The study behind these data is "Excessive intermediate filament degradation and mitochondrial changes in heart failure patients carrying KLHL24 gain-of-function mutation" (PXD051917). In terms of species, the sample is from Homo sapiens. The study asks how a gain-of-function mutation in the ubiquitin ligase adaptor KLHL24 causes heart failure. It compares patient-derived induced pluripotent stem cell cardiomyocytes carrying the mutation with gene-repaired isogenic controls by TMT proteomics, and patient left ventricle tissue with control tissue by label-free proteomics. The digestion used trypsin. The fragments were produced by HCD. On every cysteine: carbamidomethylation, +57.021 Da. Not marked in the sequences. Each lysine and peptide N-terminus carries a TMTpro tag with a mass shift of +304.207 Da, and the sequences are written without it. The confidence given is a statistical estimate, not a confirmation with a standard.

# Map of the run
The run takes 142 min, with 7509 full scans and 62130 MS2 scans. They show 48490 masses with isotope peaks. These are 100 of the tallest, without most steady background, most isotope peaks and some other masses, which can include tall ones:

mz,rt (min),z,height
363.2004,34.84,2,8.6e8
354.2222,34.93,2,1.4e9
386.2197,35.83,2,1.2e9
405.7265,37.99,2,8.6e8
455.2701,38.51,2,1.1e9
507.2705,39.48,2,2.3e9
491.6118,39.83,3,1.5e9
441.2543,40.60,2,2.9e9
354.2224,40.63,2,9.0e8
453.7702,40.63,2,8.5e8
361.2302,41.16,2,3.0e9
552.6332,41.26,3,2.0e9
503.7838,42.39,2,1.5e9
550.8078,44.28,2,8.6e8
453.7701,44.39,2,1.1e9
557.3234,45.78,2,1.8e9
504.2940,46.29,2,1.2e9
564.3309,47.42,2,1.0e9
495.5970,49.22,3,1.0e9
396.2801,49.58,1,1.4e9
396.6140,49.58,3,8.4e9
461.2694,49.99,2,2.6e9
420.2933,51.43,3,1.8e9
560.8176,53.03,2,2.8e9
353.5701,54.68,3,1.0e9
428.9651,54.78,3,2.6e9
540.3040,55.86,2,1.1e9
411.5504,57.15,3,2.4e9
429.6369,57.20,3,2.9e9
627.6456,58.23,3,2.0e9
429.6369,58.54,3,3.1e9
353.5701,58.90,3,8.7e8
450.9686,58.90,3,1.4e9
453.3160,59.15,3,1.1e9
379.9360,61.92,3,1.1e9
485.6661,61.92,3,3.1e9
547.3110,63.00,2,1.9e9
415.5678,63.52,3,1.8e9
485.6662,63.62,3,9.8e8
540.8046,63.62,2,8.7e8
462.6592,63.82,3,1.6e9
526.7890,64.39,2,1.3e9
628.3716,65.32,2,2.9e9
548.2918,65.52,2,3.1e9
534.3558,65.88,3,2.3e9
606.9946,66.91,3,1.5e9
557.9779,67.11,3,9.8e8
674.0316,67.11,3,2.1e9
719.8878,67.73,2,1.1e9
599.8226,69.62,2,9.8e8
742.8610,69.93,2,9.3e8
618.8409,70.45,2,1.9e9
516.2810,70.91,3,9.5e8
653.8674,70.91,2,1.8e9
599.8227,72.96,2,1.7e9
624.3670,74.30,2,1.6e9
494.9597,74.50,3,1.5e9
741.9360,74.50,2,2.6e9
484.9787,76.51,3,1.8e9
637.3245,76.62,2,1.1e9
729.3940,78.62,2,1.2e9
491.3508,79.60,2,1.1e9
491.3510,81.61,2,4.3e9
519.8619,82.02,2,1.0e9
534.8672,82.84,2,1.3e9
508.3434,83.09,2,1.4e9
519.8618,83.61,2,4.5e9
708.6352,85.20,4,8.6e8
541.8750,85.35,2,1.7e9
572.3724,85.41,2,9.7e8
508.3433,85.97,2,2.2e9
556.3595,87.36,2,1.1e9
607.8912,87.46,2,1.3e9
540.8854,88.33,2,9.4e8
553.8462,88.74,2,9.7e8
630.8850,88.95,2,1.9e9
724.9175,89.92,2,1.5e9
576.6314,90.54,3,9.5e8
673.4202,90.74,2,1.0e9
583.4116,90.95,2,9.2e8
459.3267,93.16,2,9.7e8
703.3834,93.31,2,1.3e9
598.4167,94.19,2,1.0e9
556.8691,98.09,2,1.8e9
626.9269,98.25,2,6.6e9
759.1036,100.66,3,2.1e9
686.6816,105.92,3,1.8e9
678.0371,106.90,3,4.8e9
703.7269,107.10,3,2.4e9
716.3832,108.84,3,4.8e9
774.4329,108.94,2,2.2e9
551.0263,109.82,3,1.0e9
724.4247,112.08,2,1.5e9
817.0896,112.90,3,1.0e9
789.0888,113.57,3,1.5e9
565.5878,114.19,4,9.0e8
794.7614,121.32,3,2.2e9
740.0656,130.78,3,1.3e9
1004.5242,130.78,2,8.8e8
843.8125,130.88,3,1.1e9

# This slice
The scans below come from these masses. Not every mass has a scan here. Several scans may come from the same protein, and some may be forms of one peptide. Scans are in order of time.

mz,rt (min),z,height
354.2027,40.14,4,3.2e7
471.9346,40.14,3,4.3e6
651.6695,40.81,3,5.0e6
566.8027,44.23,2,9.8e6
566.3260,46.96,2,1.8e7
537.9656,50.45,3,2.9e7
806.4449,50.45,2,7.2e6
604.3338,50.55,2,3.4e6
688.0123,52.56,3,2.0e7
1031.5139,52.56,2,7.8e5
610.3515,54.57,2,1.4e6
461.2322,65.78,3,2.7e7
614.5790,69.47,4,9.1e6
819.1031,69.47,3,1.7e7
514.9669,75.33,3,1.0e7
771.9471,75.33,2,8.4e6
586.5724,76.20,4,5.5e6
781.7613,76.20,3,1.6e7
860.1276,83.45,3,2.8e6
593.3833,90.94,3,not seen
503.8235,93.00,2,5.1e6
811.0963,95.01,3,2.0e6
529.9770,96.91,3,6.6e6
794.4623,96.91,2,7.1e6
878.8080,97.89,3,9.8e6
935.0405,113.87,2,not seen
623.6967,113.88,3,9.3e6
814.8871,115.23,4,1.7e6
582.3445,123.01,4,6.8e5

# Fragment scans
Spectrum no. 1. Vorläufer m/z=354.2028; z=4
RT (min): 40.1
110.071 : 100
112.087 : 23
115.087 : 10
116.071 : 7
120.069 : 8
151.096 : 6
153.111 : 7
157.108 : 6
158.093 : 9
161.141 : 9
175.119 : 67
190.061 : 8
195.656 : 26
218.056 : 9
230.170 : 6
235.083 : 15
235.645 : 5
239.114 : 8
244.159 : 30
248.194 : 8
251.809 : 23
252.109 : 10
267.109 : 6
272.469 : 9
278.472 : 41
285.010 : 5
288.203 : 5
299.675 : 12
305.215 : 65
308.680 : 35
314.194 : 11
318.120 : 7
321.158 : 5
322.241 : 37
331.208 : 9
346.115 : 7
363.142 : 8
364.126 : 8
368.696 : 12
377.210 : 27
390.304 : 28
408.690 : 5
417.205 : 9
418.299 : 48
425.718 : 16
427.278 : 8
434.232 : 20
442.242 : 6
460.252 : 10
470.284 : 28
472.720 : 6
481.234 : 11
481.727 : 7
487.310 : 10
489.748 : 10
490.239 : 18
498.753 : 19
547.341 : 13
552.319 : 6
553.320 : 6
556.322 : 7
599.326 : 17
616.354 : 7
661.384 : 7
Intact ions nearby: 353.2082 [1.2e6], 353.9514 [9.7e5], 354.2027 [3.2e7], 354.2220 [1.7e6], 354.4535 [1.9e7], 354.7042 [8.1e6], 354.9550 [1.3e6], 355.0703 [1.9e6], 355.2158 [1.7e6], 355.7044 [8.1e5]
What each peak is: 110.071 immonium H | 175.119 y1 | 305.215 whole tag | 418.299 b1 | 308.680 y5^2+ | 244.159 y4^2+ | 470.284 y4-NH3 | 390.304 a1 | 377.210 y6^2+ | 251.809 y6^3+ | 112.087 immonium R-NH3 | 434.232 y7^2+ | 498.753 y8^2+ | 490.239 y8-NH3^2+ | 599.326 y5-NH3 | 425.718 y7-NH3^2+ | 547.341 b2 | 368.696 y6-NH3^2+ | 299.675 y5-H2O^2+ | 314.194 y2-NH3 | 252.109 int(NH) | 487.310 y4 | 489.748 y8-H2O^2+ | 158.093 y1-NH3 | 239.114 int(HE-CO) | 616.354 y5 | 661.384 b3 | 157.108 y1-H2O | 442.242 int(EGVR) | 267.109 int(HE) | 235.645 y4-NH3^2+
First choice: IENHEGVRR
Confidence in the match: 99%
Protein: Pyruvate kinase PKM (PKM, P14618)

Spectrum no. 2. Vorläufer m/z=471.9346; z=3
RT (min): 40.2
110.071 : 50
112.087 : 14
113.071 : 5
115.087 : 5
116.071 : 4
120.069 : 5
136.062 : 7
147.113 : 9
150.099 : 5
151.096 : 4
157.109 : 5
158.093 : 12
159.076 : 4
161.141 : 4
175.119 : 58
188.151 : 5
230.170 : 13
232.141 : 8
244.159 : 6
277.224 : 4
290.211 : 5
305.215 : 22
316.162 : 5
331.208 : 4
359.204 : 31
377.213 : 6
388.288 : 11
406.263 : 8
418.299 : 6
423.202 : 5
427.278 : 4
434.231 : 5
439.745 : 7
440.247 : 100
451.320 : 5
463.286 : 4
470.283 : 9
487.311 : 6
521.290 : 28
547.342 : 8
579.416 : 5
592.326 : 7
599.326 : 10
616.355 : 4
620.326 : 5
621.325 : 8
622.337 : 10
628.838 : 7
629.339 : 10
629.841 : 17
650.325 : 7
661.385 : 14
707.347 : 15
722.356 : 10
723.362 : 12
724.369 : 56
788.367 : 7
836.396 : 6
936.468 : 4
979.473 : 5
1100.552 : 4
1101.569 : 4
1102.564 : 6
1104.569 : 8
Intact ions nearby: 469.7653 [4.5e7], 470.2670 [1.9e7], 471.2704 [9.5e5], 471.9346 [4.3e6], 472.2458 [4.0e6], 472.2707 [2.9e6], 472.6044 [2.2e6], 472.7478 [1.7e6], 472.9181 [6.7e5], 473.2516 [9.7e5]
The same neutral mass as scan 1, in a different charge state and at about the same time. Shared peaks include that scan's b2, b3, y1, y4, y4^2+, y5, y6^2+ and y7^2+.
What each peak is: 175.119 y1 | 110.071 immonium H | 305.215 whole tag | 661.385 b3 | 112.087 immonium R-NH3 | 158.093 y1-NH3 | 599.326 y5-NH3 | 470.283 y4-NH3 | 547.342 b2 | 377.213 y6^2+ | 487.311 y4 | 418.299 b1 | 244.159 y4^2+ | 979.473 y8-NH3 | 157.109 y1-H2O | 434.231 y7^2+ | 423.202 int(HEGV) | 616.355 y5
First choice: IENHEGVRR
Confidence in the match: 99%
Protein: Pyruvate kinase PKM (PKM, P14618)

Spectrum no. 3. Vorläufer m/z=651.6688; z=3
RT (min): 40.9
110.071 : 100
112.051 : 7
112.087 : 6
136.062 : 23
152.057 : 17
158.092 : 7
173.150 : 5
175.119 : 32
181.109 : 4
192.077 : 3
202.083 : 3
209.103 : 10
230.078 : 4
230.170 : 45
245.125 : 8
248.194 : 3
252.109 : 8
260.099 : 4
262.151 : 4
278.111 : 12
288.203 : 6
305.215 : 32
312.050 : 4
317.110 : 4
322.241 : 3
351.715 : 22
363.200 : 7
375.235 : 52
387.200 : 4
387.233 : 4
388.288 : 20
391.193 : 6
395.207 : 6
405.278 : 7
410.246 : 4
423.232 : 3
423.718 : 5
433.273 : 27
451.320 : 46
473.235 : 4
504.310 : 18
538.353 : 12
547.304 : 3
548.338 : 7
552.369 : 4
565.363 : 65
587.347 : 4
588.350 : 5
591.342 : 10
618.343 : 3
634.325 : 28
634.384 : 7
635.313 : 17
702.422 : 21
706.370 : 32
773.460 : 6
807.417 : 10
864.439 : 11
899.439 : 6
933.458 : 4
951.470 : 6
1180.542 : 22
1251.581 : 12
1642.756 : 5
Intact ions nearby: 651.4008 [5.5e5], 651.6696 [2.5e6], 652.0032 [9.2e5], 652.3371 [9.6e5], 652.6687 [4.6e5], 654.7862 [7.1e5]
What each peak is: 110.071 immonium H | 565.363 y2 | 451.320 y1 | 305.215 whole tag | 706.370 b4 | 433.273 b1 | 1180.542 b9 | 351.715 y3^2+ | 702.422 y3 | 504.310 b2 | 1251.581 b10 | 864.439 b6 | 591.342 b3 | 209.103 int(AH) | 807.417 b5 | 252.109 int(HN) | 405.278 a1 | 548.338 y2-NH3 | 773.460 y4 | 951.470 b7 | 387.233 y4^2+ | 933.458 b7-H2O | 317.110 int(SND) | 181.109 int(AH-CO) | 230.078 int(ND) | 202.083 int(SN)
First choice: QASDTGSNDAHNK
Confidence in the match: 99%
Protein: Calpastatin (CAST, P20810)

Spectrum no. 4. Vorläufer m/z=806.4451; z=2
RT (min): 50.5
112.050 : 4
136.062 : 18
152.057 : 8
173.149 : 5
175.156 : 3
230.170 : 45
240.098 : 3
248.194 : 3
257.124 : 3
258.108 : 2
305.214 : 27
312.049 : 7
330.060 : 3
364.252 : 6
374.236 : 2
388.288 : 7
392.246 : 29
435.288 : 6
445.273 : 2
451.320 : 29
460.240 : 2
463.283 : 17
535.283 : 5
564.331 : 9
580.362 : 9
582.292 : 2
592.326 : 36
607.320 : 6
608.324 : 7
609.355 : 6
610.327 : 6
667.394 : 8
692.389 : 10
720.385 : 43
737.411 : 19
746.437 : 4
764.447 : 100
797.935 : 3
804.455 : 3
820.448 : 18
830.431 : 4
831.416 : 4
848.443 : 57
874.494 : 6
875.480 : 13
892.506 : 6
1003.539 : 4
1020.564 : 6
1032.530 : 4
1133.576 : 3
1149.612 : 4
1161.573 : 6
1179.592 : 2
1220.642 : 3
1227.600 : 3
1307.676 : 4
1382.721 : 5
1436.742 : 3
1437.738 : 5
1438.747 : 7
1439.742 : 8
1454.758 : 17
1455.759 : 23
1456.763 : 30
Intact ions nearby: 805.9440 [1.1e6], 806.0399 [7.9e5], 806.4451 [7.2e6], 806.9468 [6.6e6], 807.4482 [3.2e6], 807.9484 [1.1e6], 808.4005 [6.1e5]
What each peak is: 764.447 y4 | 848.443 b5 | 720.385 b4 | 592.326 b3 | 392.246 b1 | 451.320 y1 | 305.214 whole tag | 820.448 a5 | 463.283 b2 | 875.480 y5-NH3 | 692.389 a4 | 580.362 y2 | 564.331 a3 | 667.394 y3 | 1161.573 b8 | 435.288 a2 | 1020.564 y6 | 874.494 y5-H2O | 364.252 a1 | 892.506 y5 | 1003.539 y6-NH3 | 746.437 y4-H2O | 830.431 b5-H2O | 1149.612 y7 | 831.416 b5-NH3 | 1032.530 b7 | 1220.642 y8 | 240.098 int(EQ-H2O) | 797.935 precursor-NH3^2+ | 1133.576 a8 | 257.124 int(QQ) | 445.273 b2-H2O | 258.108 int(EQ)
First choice: SAEQQPSEK
Confidence in the match: 99%
Protein: Calpastatin (CAST, P20810)

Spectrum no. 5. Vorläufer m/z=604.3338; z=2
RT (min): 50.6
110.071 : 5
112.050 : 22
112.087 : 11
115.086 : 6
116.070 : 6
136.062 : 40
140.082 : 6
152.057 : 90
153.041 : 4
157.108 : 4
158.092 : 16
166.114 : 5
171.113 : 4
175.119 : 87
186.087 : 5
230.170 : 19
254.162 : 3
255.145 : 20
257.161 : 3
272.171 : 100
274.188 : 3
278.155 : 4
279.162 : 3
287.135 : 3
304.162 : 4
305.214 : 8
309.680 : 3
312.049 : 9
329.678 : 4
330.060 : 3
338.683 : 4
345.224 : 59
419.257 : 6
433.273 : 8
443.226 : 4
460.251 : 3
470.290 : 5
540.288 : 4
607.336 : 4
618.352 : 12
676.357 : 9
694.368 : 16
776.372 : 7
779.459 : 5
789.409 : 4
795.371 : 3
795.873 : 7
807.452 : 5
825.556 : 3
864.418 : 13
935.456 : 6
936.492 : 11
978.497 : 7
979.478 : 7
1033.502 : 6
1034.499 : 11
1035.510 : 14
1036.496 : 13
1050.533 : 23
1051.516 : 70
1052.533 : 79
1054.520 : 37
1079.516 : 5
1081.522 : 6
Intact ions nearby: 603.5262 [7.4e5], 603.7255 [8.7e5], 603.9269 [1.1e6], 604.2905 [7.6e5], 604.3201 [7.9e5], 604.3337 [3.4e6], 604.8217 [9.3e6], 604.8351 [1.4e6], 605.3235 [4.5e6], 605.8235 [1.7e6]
What each peak is: 272.171 y2 | 175.119 y1 | 255.145 y2-NH3 | 158.092 y1-NH3 | 694.368 b4 | 936.492 b6 | 112.087 immonium R-NH3 | 676.357 b4-H2O | 305.214 whole tag | 419.257 b1 | 779.459 a5 | 807.452 b5 | 157.108 y1-H2O | 607.336 b3 | 789.409 y7 | 254.162 y2-H2O
First choice: NSTSIEPR
Confidence in the match: 99%
Protein: Mitogen-activated protein kinase kinase kinase kinase 4 (MAP4K4, O95819)

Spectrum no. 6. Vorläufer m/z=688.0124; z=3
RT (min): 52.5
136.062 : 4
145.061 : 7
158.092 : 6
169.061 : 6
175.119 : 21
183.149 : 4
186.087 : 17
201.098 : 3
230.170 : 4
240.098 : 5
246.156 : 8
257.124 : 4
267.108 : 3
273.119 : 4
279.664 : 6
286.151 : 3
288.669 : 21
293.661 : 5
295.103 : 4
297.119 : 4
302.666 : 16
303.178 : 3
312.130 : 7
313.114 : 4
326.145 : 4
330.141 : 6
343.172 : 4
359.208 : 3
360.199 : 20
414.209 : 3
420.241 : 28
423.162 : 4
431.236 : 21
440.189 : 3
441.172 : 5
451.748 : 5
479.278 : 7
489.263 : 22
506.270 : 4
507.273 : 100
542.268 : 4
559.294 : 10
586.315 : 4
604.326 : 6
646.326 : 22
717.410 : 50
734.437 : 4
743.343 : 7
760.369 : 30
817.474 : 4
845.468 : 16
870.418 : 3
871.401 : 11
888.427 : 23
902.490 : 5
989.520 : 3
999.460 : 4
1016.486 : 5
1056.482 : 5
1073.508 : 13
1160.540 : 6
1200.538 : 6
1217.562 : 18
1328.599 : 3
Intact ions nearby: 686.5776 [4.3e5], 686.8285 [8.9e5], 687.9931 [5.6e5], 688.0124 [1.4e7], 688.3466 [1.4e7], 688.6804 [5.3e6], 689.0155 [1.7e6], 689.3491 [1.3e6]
What each peak is: 507.273 b2 | 717.410 b4 | 760.369 y7 | 420.241 b1 | 888.427 y8 | 489.263 b2-H2O | 646.326 y6 | 431.236 y4 | 175.119 y1 | 360.199 y3 | 1217.562 y12 | 186.087 int(QG) | 845.468 b5 | 1073.508 y10 | 871.401 y8-NH3 | 559.294 y5 | 312.130 int(QNS-H2O) | 145.061 int(GS) | 743.343 y7-NH3 | 479.278 a2 | 330.141 int(QNS) | 604.326 b3 | 158.092 y1-NH3 | 1160.540 y11 | 1200.538 y12-NH3 | 1016.486 y9 | 902.490 b6 | 1056.482 y10-NH3 | 586.315 b3-H2O | 999.460 y9-NH3 | 273.119 int(QGS) | 343.172 y3-NH3 | 542.268 y5-NH3 | 817.474 a5 | 257.124 int(QQ) | 414.209 y4-NH3 | 870.418 y8-H2O | 1328.599 y13-NH3 | 989.520 b7 | 286.151 y2-NH3 | 303.178 y2
First choice: DSPLQGSGQQNSQAGQR
Confidence in the match: 99%
Protein: Mitogen-activated protein kinase kinase kinase kinase 4 (MAP4K4, O95819)

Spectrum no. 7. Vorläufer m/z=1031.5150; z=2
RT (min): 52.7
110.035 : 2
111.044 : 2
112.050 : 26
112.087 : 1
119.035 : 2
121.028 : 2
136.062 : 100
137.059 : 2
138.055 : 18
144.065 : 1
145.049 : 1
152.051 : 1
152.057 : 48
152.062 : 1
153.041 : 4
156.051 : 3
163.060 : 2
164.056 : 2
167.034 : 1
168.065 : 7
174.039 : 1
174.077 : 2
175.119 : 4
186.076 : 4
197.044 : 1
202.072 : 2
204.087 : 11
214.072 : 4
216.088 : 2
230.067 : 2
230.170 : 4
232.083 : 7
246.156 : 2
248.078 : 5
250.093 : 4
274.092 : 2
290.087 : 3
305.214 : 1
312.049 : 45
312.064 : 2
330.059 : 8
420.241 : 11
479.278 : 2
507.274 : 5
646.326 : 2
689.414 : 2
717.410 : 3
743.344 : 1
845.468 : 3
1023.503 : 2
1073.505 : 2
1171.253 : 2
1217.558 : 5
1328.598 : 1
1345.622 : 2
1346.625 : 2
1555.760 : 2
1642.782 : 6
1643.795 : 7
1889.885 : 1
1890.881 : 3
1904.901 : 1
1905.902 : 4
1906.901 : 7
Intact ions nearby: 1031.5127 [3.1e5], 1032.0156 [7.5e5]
The same neutral mass as scan 6, at another charge and at about the same time. Recurring here: that scan's b1, b2, b4, b5, y1, y6, y10 and y12.
What each peak is: 420.241 b1 | 1643.795 y16 13C | 1642.782 y16 | 507.274 b2 | 1217.558 y12 | 175.119 y1 | 717.410 b4 | 845.468 b5 | 1555.760 y15 | 1346.625 y13 13C | 479.278 a2 | 1345.622 y13 | 1073.505 y10 | 689.414 a4 | 646.326 y6 | 112.087 immonium R-NH3 | 305.214 whole tag | 1328.598 y13-NH3 | 743.344 y7-NH3
First choice: DSPLQGSGQQNSQAGQR
Confidence in the match: 90%
Protein: Mitogen-activated protein kinase kinase kinase kinase 4 (MAP4K4, O95819)

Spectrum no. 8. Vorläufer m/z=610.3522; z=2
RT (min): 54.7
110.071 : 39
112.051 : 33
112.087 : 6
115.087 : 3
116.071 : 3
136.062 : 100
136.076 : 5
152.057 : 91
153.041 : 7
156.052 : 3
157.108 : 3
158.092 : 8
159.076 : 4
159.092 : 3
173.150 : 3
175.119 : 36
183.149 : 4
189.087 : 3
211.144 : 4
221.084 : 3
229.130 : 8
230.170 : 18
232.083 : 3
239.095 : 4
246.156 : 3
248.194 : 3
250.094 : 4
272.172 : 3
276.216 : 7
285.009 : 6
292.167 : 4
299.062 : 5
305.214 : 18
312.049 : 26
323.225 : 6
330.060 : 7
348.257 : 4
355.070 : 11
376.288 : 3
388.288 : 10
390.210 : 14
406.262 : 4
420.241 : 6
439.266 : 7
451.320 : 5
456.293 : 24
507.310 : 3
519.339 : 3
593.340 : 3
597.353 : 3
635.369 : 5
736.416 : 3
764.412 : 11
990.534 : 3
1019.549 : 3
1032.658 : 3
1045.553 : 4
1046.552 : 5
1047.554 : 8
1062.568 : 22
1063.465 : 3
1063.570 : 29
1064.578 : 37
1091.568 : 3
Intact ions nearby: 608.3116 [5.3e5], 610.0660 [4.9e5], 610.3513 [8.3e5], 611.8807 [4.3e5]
What each peak is: 175.119 y1 | 456.293 y4 | 305.214 whole tag | 764.412 b4 | 158.092 y1-NH3 | 229.130 y2-NH3 | 439.266 y4-NH3 | 112.087 immonium R-NH3 | 635.369 b3 | 406.262 b1 | 736.416 a4 | 507.310 b2 | 157.108 y1-H2O | 246.156 y2
First choice: TTQEPLAR
Confidence in the match: 99%
Protein: Amyloid-beta precursor protein (APP, P05067)

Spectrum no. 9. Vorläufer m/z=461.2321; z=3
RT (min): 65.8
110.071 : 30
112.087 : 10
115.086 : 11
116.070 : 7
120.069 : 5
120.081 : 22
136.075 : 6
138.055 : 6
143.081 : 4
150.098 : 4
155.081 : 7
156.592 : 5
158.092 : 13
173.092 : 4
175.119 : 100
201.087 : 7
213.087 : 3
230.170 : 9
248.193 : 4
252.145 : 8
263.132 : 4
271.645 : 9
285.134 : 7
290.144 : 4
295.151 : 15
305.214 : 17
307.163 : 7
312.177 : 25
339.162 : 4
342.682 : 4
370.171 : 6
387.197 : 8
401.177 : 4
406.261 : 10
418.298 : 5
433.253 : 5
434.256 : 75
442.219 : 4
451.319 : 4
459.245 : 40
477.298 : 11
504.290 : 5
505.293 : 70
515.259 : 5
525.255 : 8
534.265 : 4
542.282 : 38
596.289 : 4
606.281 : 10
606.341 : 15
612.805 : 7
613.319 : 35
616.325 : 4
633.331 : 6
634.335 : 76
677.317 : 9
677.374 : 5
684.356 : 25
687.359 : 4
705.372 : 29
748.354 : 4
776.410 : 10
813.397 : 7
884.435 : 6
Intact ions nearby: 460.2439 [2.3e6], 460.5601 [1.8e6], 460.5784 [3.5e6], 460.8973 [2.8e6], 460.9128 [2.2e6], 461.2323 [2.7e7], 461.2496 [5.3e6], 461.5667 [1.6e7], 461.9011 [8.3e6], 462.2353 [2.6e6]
What each peak is: 175.119 y1 | 634.335 b3 | 434.256 b1 | 505.293 b2 | 459.245 y3 | 542.282 y4-CH4SO | 613.319 y5-CH4SO | 110.071 immonium H | 705.372 b4 | 684.356 y6-CH4SO | 312.177 y2 | 120.081 immonium F | 305.214 whole tag | 295.151 y2-NH3 | 606.341 a3 | 158.092 y1-NH3 | 115.086 int(AA-CO) | 477.298 a2 | 606.281 y4 | 776.410 b5 | 406.261 a1 | 112.087 immonium R-NH3 | 677.317 y5 | 813.397 y7-CH4SO | 285.134 int(FH) | 201.087 int(AE) | 307.163 y5-CH4SO^2+ | 884.435 y8-CH4SO | 677.374 a4 | 156.592 y2^2+ | 442.219 y3-NH3 | 748.354 y6 | 616.325 b3-H2O | 687.359 b4-H2O | 339.162 y5^2+ | 173.092 int(AE-CO) | 143.081 int(AA)
First choice: EAEAAM[Oxidation]FHR
Confidence in the match: 99%
Protein: a variant or close relative of Pyruvate kinase PKM (PKM, P14618)

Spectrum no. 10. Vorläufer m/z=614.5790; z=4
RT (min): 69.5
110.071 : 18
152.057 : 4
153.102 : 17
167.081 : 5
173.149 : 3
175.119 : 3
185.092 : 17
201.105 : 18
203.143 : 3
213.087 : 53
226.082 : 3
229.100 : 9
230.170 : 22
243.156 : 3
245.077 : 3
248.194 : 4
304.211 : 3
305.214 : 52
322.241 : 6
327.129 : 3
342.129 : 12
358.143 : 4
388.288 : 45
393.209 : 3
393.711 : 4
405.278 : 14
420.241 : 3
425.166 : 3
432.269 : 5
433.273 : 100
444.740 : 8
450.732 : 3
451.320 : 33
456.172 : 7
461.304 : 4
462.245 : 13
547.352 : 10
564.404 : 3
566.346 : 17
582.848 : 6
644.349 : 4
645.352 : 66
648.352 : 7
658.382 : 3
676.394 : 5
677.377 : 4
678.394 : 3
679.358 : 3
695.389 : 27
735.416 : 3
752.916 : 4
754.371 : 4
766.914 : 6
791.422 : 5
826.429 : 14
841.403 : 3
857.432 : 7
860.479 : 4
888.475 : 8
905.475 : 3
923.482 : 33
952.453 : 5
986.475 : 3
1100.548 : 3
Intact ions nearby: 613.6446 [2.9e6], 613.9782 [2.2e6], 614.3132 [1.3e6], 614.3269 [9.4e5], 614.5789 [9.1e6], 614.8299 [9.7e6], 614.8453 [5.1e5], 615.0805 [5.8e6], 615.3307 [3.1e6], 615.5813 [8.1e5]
What each peak is: 433.273 b1 | 645.352 b3 | 213.087 int(PD) | 305.214 whole tag | 451.320 y1 | 923.482 y5 | 695.389 y3 | 201.105 int(PM-CO) | 185.092 int(PD-CO) | 566.346 y2 | 826.429 y4 | 405.278 a1 | 462.245 y5^2+ | 342.129 int(PDE) | 547.352 int(NK) | 229.100 int(PM) | 888.475 int(PDENK) | 857.432 b5 | 456.172 int(PDEN) | 766.914 b8^2+ | 676.394 int(ENK) | 791.422 y8-NH3^2+ | 677.377 y3-H2O | 358.143 int(PME) | 986.475 b6 | 735.416 y7^2+ | 678.394 y6^2+ | 245.077 int(DE) | 425.166 int(PDPD) | 905.475 y5-H2O | 658.382 int(ENK-H2O)
First choice: QPDPDENKPMEDK
Confidence in the match: 99%
Protein: Calpastatin (CAST, P20810)

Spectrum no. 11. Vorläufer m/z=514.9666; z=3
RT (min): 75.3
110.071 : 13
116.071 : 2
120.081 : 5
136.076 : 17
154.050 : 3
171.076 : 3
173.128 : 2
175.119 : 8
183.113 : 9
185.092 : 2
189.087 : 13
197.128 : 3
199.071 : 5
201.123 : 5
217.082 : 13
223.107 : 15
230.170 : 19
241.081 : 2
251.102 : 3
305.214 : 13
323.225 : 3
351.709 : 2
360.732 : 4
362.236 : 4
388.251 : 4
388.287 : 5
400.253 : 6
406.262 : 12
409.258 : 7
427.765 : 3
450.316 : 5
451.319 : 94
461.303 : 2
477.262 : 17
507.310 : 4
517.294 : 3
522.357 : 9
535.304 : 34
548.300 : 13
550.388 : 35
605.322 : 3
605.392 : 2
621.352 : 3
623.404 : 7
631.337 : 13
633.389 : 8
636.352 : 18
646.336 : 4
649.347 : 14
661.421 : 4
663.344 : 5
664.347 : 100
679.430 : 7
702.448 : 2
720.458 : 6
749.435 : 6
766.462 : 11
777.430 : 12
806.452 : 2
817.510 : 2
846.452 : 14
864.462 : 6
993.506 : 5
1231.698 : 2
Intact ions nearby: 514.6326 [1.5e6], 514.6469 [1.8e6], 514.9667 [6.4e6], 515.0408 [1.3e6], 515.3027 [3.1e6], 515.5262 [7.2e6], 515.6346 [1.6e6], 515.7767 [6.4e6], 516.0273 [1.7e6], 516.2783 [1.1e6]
What each peak is: 664.347 b3 | 451.319 y1 | 550.388 y2 | 535.304 b2 | 636.352 a3 | 846.452 b5-H2O | 217.082 int(SE) | 305.214 whole tag | 189.087 int(SE-CO) | 777.430 b4 | 406.262 b1 | 766.462 y4 | 183.113 int(IS-H2O) | 679.430 y3 | 749.435 y4-NH3 | 864.462 b5 | 201.123 int(IS) | 199.071 int(SE-H2O) | 993.506 b6 | 507.310 a2 | 646.336 b3-H2O | 661.421 y3-H2O | 517.294 b2-H2O | 173.128 int(IS-CO)
First choice: TEEISEVK
Confidence in the match: 99%
Protein: Amyloid-beta precursor protein (APP, P05067)
Probable co-eluting peptide: GDATVSYEDPPTAK/4 at m/z 515.53, with 477.262 b2 | 522.357 y2 | 548.300 b3 | 623.404 y3 | 649.347 b4 | 720.458 y4 | 817.510 y5

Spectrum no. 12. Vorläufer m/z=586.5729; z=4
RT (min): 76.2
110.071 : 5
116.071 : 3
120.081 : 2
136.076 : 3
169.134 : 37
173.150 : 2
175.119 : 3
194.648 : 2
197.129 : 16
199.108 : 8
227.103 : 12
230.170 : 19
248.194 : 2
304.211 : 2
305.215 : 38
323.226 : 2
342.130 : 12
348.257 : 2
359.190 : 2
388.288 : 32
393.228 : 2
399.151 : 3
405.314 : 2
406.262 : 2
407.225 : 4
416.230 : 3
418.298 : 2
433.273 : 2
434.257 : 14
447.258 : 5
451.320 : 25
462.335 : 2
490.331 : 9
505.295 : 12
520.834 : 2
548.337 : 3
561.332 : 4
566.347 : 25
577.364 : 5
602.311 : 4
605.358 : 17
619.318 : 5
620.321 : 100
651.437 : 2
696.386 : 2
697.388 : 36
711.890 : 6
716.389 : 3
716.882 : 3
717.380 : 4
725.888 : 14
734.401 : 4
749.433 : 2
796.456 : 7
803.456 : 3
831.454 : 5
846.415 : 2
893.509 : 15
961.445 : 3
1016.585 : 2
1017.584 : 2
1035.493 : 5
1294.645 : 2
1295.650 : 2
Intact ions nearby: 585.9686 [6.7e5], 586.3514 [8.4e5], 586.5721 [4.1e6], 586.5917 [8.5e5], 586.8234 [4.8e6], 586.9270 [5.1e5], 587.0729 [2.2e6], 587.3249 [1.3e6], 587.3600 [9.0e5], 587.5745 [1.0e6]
What each peak is: 620.321 b3 | 305.215 whole tag | 169.134 int(PV-CO) | 697.388 y3 | 451.320 y1 | 566.347 y2 | 605.358 int(DGK) | 197.129 int(PV) | 893.509 y5 | 434.257 b1 | 725.888 b8^2+ | 342.130 int(DPE) | 227.103 int(PE) | 505.295 b2 | 490.331 int(GK) | 199.108 int(PE-CO) | 796.456 y4 | 831.454 int(PEDGK) | 447.258 y5^2+ | 717.380 b4 | 602.311 b3-H2O | 734.401 int(EDGK) | 961.445 b6 | 399.151 int(PEDG) | 716.882 b8-H2O^2+ | 548.337 y2-H2O | 749.433 y8^2+ | 462.335 int(GK-CO) | 846.415 b5 | 406.262 a1
First choice: EADPEDGKPVMDK
Confidence in the match: 99%
Protein: Calpastatin (CAST, P20810)

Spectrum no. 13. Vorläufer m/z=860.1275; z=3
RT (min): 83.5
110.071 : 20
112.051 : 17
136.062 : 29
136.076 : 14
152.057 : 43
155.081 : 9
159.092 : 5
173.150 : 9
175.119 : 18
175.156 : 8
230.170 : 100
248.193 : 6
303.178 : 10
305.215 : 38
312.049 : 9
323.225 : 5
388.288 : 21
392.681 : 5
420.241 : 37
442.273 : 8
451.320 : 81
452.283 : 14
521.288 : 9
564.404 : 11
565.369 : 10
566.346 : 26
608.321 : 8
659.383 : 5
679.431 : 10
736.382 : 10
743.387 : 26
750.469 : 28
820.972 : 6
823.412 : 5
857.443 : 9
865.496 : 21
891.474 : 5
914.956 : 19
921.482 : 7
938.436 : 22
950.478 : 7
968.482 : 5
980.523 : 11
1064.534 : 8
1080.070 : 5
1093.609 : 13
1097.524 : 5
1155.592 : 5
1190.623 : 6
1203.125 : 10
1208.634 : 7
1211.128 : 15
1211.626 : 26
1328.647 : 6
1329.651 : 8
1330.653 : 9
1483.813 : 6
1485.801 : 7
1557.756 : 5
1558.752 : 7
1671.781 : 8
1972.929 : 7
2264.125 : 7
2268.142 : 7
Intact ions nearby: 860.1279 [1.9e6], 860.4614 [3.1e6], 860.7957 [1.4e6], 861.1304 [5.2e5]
What each peak is: 451.320 y1 | 305.215 whole tag | 420.241 b1 | 750.469 y4 | 743.387 b8^2+ | 566.346 y2 | 938.436 b6 | 865.496 y5 | 914.956 b11^2+ | 1093.609 y7 | 980.523 y6 | 679.431 y3 | 736.382 b4 | 521.288 b2 | 857.443 b10^2+ | 608.321 b3 | 1064.534 b14^2+ | 950.478 b12^2+ | 1208.634 y8 | 820.972 y9^2+ | 1190.623 y8-H2O | 1080.070 y14^2+ | 823.412 b5
First choice: DTSQSDKDLDDALDK
Confidence in the match: 99%
Protein: Calpastatin (CAST, P20810)

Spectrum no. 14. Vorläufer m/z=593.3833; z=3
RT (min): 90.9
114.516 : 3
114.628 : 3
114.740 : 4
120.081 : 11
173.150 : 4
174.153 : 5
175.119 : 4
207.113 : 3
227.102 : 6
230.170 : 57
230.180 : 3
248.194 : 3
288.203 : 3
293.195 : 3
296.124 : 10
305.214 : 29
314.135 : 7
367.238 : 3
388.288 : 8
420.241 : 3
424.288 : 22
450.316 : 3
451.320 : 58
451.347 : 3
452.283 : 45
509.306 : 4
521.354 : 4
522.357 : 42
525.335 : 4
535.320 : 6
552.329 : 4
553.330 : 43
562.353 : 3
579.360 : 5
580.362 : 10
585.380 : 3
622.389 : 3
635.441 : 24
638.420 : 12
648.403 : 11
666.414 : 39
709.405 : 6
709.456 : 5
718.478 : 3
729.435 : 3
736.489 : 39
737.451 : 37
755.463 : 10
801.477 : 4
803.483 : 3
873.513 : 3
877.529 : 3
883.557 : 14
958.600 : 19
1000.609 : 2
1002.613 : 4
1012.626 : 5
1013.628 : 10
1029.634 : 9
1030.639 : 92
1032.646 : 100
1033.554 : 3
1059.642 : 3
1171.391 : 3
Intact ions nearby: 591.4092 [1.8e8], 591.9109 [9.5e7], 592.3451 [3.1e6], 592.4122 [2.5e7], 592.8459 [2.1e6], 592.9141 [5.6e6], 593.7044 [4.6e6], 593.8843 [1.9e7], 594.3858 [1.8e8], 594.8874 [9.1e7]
What each peak is: none
First choice: no confident match

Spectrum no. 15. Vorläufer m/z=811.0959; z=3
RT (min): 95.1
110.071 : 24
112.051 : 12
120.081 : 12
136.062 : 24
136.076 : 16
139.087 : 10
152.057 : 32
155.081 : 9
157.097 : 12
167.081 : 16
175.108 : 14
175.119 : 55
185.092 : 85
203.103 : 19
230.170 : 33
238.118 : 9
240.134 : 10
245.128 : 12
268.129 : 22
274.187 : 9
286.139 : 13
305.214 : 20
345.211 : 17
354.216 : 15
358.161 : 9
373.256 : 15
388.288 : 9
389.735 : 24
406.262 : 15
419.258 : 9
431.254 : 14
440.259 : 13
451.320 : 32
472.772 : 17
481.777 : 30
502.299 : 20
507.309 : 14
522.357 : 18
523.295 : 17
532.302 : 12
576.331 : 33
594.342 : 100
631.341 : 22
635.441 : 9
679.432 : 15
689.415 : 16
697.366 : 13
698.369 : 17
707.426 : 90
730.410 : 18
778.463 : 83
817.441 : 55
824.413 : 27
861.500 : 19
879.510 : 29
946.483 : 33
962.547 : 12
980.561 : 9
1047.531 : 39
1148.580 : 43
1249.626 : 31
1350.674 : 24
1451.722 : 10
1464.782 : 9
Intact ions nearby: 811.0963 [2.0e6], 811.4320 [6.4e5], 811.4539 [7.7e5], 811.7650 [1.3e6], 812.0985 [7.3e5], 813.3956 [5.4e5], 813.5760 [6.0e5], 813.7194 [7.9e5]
What each peak is: 594.342 b3 | 707.426 b4 | 185.092 int(TT-H2O) | 778.463 b5 | 817.441 y7 | 175.119 y1 | 1148.580 y10 | 1047.531 y9 | 576.331 b3-H2O | 946.483 y8 | 1249.626 y11 | 879.510 b6 | 1350.674 y12 | 631.341 y5 | 502.299 y4 | 305.214 whole tag | 203.103 int(TT) | 861.500 b6-H2O | 730.410 y6 | 689.415 b4-H2O | 406.262 b1 | 679.432 a4 | 373.256 y3 | 507.309 b2 | 175.108 int(TT-CO) | 962.547 b7-H2O | 1451.722 y13 | 980.561 b7 | 274.187 y2 | 358.161 int(VEE)
First choice: TTSIATTTTTTTESVEEVVR
Confidence in the match: 99%
Protein: Amyloid-beta precursor protein (APP, P05067)

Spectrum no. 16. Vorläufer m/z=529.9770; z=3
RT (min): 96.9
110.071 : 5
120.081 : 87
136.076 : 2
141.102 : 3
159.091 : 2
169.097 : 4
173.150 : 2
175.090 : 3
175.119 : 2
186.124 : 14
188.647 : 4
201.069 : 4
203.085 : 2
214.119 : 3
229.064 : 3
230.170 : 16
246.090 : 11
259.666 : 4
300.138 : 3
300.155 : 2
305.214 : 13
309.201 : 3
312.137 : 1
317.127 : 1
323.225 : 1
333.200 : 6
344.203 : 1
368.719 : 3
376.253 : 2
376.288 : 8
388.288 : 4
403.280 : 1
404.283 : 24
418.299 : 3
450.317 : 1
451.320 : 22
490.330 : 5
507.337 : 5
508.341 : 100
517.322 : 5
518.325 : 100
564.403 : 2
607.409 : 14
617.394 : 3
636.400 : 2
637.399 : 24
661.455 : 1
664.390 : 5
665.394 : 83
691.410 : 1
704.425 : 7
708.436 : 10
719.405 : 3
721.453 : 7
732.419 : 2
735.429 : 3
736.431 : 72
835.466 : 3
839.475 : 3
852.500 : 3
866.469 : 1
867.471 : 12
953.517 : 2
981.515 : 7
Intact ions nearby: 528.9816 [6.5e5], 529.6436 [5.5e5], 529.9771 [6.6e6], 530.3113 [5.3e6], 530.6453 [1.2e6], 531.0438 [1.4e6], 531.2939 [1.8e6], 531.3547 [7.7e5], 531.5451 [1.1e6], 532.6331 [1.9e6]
What each peak is: 508.341 y2 | 518.325 b2 | 120.081 immonium F | 665.394 b3 | 736.431 b4 | 637.399 a3 | 404.283 b1 | 451.320 y1 | 186.124 int(NV-CO) | 607.409 y3 | 305.214 whole tag | 867.471 b5 | 246.090 int(MN) | 708.436 a4 | 376.288 a1 | 981.515 b6 | 704.425 y4-NH3 | 721.453 y4 | 490.330 a2 | 835.466 y5-NH3 | 214.119 int(NV) | 175.090 int(AM-CO) | 719.405 b4-NH3 | 839.475 a5 | 852.500 y5 | 953.517 a6 | 203.085 int(AM) | 317.127 int(AMN)
First choice: VNFAMNVGK
Confidence in the match: 99%
Protein: Pyruvate kinase PKM (PKM, P14618)

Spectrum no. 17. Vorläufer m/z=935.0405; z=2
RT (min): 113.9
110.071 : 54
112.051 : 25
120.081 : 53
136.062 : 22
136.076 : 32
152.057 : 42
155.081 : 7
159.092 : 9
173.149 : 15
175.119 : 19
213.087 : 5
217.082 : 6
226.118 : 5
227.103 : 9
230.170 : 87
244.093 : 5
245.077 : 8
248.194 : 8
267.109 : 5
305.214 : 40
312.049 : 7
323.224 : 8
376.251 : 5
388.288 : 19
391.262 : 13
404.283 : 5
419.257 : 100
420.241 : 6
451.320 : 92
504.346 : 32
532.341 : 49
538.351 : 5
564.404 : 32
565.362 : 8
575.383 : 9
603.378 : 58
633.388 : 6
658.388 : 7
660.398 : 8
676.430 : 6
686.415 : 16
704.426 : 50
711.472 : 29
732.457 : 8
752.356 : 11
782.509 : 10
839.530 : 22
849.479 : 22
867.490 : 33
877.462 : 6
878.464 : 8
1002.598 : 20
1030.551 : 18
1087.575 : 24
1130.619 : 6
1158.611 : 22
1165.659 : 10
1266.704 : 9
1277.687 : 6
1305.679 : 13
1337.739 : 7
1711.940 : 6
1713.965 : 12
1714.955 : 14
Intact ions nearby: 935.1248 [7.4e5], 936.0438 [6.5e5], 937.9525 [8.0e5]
What each peak is: 419.257 b1 | 451.320 y1 | 603.378 b3 | 120.081 immonium F | 704.426 b4 | 532.341 b2 | 305.214 whole tag | 867.490 b5 | 136.076 immonium Y | 504.346 a2 | 564.404 y2 | 711.472 y3 | 1087.575 b7 | 1158.611 b8 | 839.530 y5 | 849.479 b5-H2O | 1002.598 y6 | 1030.551 b6 | 686.415 b4-H2O | 391.262 a1 | 1305.679 b9 | 782.509 y4 | 1165.659 y7 | 575.383 a3 | 1266.704 y8 | 1337.739 y9 | 1277.687 a9 | 676.430 a4 | 1130.619 a8
First choice: NIATYYGAFIK
Confidence in the match: 99%
Protein: Mitogen-activated protein kinase kinase kinase kinase 4 (MAP4K4, O95819) (or a close relative)

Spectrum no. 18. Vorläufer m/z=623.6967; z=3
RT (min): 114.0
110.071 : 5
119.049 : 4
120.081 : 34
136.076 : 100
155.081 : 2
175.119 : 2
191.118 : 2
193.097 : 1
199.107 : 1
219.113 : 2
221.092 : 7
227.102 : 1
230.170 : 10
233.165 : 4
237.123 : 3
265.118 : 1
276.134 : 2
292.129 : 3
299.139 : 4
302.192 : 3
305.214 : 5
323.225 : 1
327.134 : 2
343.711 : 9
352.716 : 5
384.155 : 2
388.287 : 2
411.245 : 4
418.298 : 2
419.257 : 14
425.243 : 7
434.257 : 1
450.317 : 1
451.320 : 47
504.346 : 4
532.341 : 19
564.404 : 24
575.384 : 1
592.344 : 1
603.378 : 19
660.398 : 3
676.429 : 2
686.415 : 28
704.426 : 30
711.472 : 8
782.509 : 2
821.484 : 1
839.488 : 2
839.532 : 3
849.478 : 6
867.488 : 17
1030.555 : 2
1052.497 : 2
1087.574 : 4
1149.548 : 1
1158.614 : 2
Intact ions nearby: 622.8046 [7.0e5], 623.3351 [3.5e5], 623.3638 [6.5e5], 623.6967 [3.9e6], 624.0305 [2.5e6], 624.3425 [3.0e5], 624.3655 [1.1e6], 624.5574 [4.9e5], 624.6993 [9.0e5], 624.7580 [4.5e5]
The same neutral mass as scan 17, at another charge and at about the same time. The peaks in common include that scan's b6, b7, b8, y1, y2, y3, y4 and y5.
What each peak is: 136.076 immonium Y | 451.320 y1 | 120.081 immonium F | 704.426 b4 | 686.415 b4-H2O | 564.404 y2 | 532.341 b2 | 603.378 b3 | 867.488 b5 | 419.257 b1 | 711.472 y3 | 221.092 int(YG) | 849.478 b5-H2O | 305.214 whole tag | 299.139 int(YY-CO) | 504.346 a2 | 1087.574 b7 | 839.532 y5 | 237.123 int(TY-CO) | 292.129 int(YGA) | 276.134 int(GAF) | 384.155 int(YYG) | 191.118 int(AF-CO) | 327.134 int(YY) | 782.509 y4 | 839.488 a5 | 676.429 a4 | 1158.614 b8 | 219.113 int(AF) | 1030.555 b6 | 193.097 int(YG-CO) | 575.384 a3 | 265.118 int(TY)
First choice: NIATYYGAFIK
Confidence in the match: 99%
Protein: Mitogen-activated protein kinase kinase kinase kinase 4 (MAP4K4, O95819) (or a close relative)

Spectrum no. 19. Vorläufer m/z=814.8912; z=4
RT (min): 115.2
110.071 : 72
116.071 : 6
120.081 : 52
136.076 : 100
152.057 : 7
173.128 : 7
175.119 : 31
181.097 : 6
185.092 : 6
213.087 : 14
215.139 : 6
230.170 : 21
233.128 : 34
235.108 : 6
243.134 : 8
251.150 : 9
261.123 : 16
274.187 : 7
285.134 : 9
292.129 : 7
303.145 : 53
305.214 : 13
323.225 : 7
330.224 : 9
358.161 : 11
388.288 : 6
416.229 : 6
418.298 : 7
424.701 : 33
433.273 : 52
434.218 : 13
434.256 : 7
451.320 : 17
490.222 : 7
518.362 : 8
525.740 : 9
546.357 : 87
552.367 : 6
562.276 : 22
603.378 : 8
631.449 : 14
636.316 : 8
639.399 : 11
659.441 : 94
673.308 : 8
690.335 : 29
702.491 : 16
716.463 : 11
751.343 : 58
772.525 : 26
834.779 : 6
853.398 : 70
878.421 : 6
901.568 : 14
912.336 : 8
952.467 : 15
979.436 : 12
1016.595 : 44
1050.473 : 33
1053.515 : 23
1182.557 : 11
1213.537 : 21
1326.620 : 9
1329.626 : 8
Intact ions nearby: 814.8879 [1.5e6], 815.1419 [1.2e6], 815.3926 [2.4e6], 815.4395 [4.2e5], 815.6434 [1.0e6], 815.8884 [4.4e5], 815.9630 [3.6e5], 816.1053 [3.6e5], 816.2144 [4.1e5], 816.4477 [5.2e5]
What each peak is: 136.076 immonium Y | 659.441 b3 | 546.357 b2 | 853.398 y6 | 433.273 b1 | 120.081 immonium F | 1016.595 b6 | 233.128 int(PY-CO) | 175.119 y1 | 690.335 y5 | 772.525 b4 | 1053.515 y8 | 562.276 y4 | 261.123 int(PY) | 952.467 y7 | 901.568 b5 | 631.449 a3 | 213.087 int(DP) | 305.214 whole tag | 434.218 y3 | 358.161 int(IED) | 1182.557 y9 | 518.362 a2 | 1329.626 y10 | 673.308 y5-NH3 | 243.134 int(IE) | 274.187 y2 | 292.129 int(YQ) | 215.139 int(IE-CO) | 185.092 int(DP-CO)
First choice: QLIIEDPYYGNDSDFETVYQQCVR
Confidence in the match: 99%
Protein: Low molecular weight phosphotyrosine protein phosphatase (ACP1, P24666)

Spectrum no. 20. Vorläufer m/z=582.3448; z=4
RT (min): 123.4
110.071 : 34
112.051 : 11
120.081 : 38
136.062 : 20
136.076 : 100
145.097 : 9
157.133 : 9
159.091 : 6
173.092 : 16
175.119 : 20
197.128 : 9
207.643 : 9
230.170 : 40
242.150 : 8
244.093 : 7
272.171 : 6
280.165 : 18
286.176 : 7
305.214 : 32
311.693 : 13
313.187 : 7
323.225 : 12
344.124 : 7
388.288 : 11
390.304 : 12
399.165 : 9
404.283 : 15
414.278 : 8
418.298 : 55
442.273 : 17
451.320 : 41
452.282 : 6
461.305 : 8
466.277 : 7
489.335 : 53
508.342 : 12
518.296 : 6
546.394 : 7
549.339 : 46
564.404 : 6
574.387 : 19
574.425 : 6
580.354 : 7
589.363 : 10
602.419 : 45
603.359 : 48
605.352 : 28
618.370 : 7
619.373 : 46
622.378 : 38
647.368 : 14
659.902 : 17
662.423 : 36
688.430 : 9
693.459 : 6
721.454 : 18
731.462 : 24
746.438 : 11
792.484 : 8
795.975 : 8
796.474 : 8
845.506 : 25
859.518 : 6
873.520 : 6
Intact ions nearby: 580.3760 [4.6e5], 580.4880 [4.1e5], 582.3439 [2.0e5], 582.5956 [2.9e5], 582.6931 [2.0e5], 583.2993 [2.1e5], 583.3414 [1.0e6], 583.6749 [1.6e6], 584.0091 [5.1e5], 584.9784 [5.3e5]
What each peak is: 136.076 immonium Y | 418.298 b1 | 489.335 b2 | 603.359 y11^2+ | 602.419 b3 | 622.378 y5 | 305.214 whole tag | 605.352 y5-NH3 | 845.506 b5 | 731.462 b4 | 175.119 y1 | 659.902 y12^2+ | 173.092 int(TA) | 311.693 y5^2+ | 390.304 a1 | 145.097 int(TA-CO) | 197.128 int(VP) | 792.484 y7 | 242.150 int(LQ) | 313.187 int(ALQ) | 286.176 int(ITA) | 244.093 int(EN) | 574.425 a3 | 272.171 y2
First choice: LALENYITALQAVPPRPR
Confidence in the match: 99%
Protein: Amyloid-beta precursor protein (APP, P05067)

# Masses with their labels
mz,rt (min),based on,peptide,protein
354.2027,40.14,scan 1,IENHEGVRR,PKM
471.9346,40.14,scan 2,IENHEGVRR,PKM
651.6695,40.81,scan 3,QASDTGSNDAHNK,CAST
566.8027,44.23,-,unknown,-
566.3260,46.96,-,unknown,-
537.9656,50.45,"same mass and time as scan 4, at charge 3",SAEQQPSEK,CAST
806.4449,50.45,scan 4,SAEQQPSEK,CAST
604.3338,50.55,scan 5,NSTSIEPR,MAP4K4
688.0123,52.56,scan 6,DSPLQGSGQQNSQAGQR,MAP4K4
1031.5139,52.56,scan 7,DSPLQGSGQQNSQAGQR,MAP4K4
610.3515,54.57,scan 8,TTQEPLAR,APP
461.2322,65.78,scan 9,EAEAAM[Oxidation]FHR,a variant or close relative of PKM
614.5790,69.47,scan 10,QPDPDENKPMEDK,CAST
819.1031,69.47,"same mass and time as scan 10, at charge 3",QPDPDENKPMEDK,CAST
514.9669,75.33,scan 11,TEEISEVK,APP
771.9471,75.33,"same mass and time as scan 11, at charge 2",TEEISEVK,APP
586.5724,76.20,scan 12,EADPEDGKPVMDK,CAST
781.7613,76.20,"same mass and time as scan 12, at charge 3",EADPEDGKPVMDK,CAST
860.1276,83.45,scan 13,DTSQSDKDLDDALDK,CAST
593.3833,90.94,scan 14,unknown,-
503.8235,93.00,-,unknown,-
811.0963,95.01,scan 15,TTSIATTTTTTTESVEEVVR,APP
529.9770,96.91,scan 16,VNFAMNVGK,PKM
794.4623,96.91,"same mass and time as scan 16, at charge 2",VNFAMNVGK,PKM
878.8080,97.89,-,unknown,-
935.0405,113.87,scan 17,NIATYYGAFIK,MAP4K4 (or a close relative)
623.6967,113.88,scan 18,NIATYYGAFIK,MAP4K4 (or a close relative)
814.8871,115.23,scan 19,QLIIEDPYYGNDSDFETVYQQCVR,ACP1
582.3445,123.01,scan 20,LALENYITALQAVPPRPR,APP

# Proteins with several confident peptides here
- Scans 1, 2, 9 and 16: 3 peptides of Pyruvate kinase PKM (PKM, P14618) or of its close relatives.
- Scans 3, 4, 10, 12 and 13: 5 peptides of Calpastatin (CAST, P20810). These scans cover residues 69-81, 87-95, 445-457, 559-573 and 582-594 of its 708 residues.
- Scans 5, 6, 7, 17 and 18: 3 peptides of Mitogen-activated protein kinase kinase kinase kinase 4 (MAP4K4, O95819). These scans cover residues 81-91 and 638-662 of its 1239 residues. 1 of the peptides could also come from a close relative.
- Scans 8, 11, 15 and 20: 4 peptides of Amyloid-beta precursor protein (APP, P05067). These scans cover residues 269-288, 352-359, 471-488 and 663-670 of its 770 residues.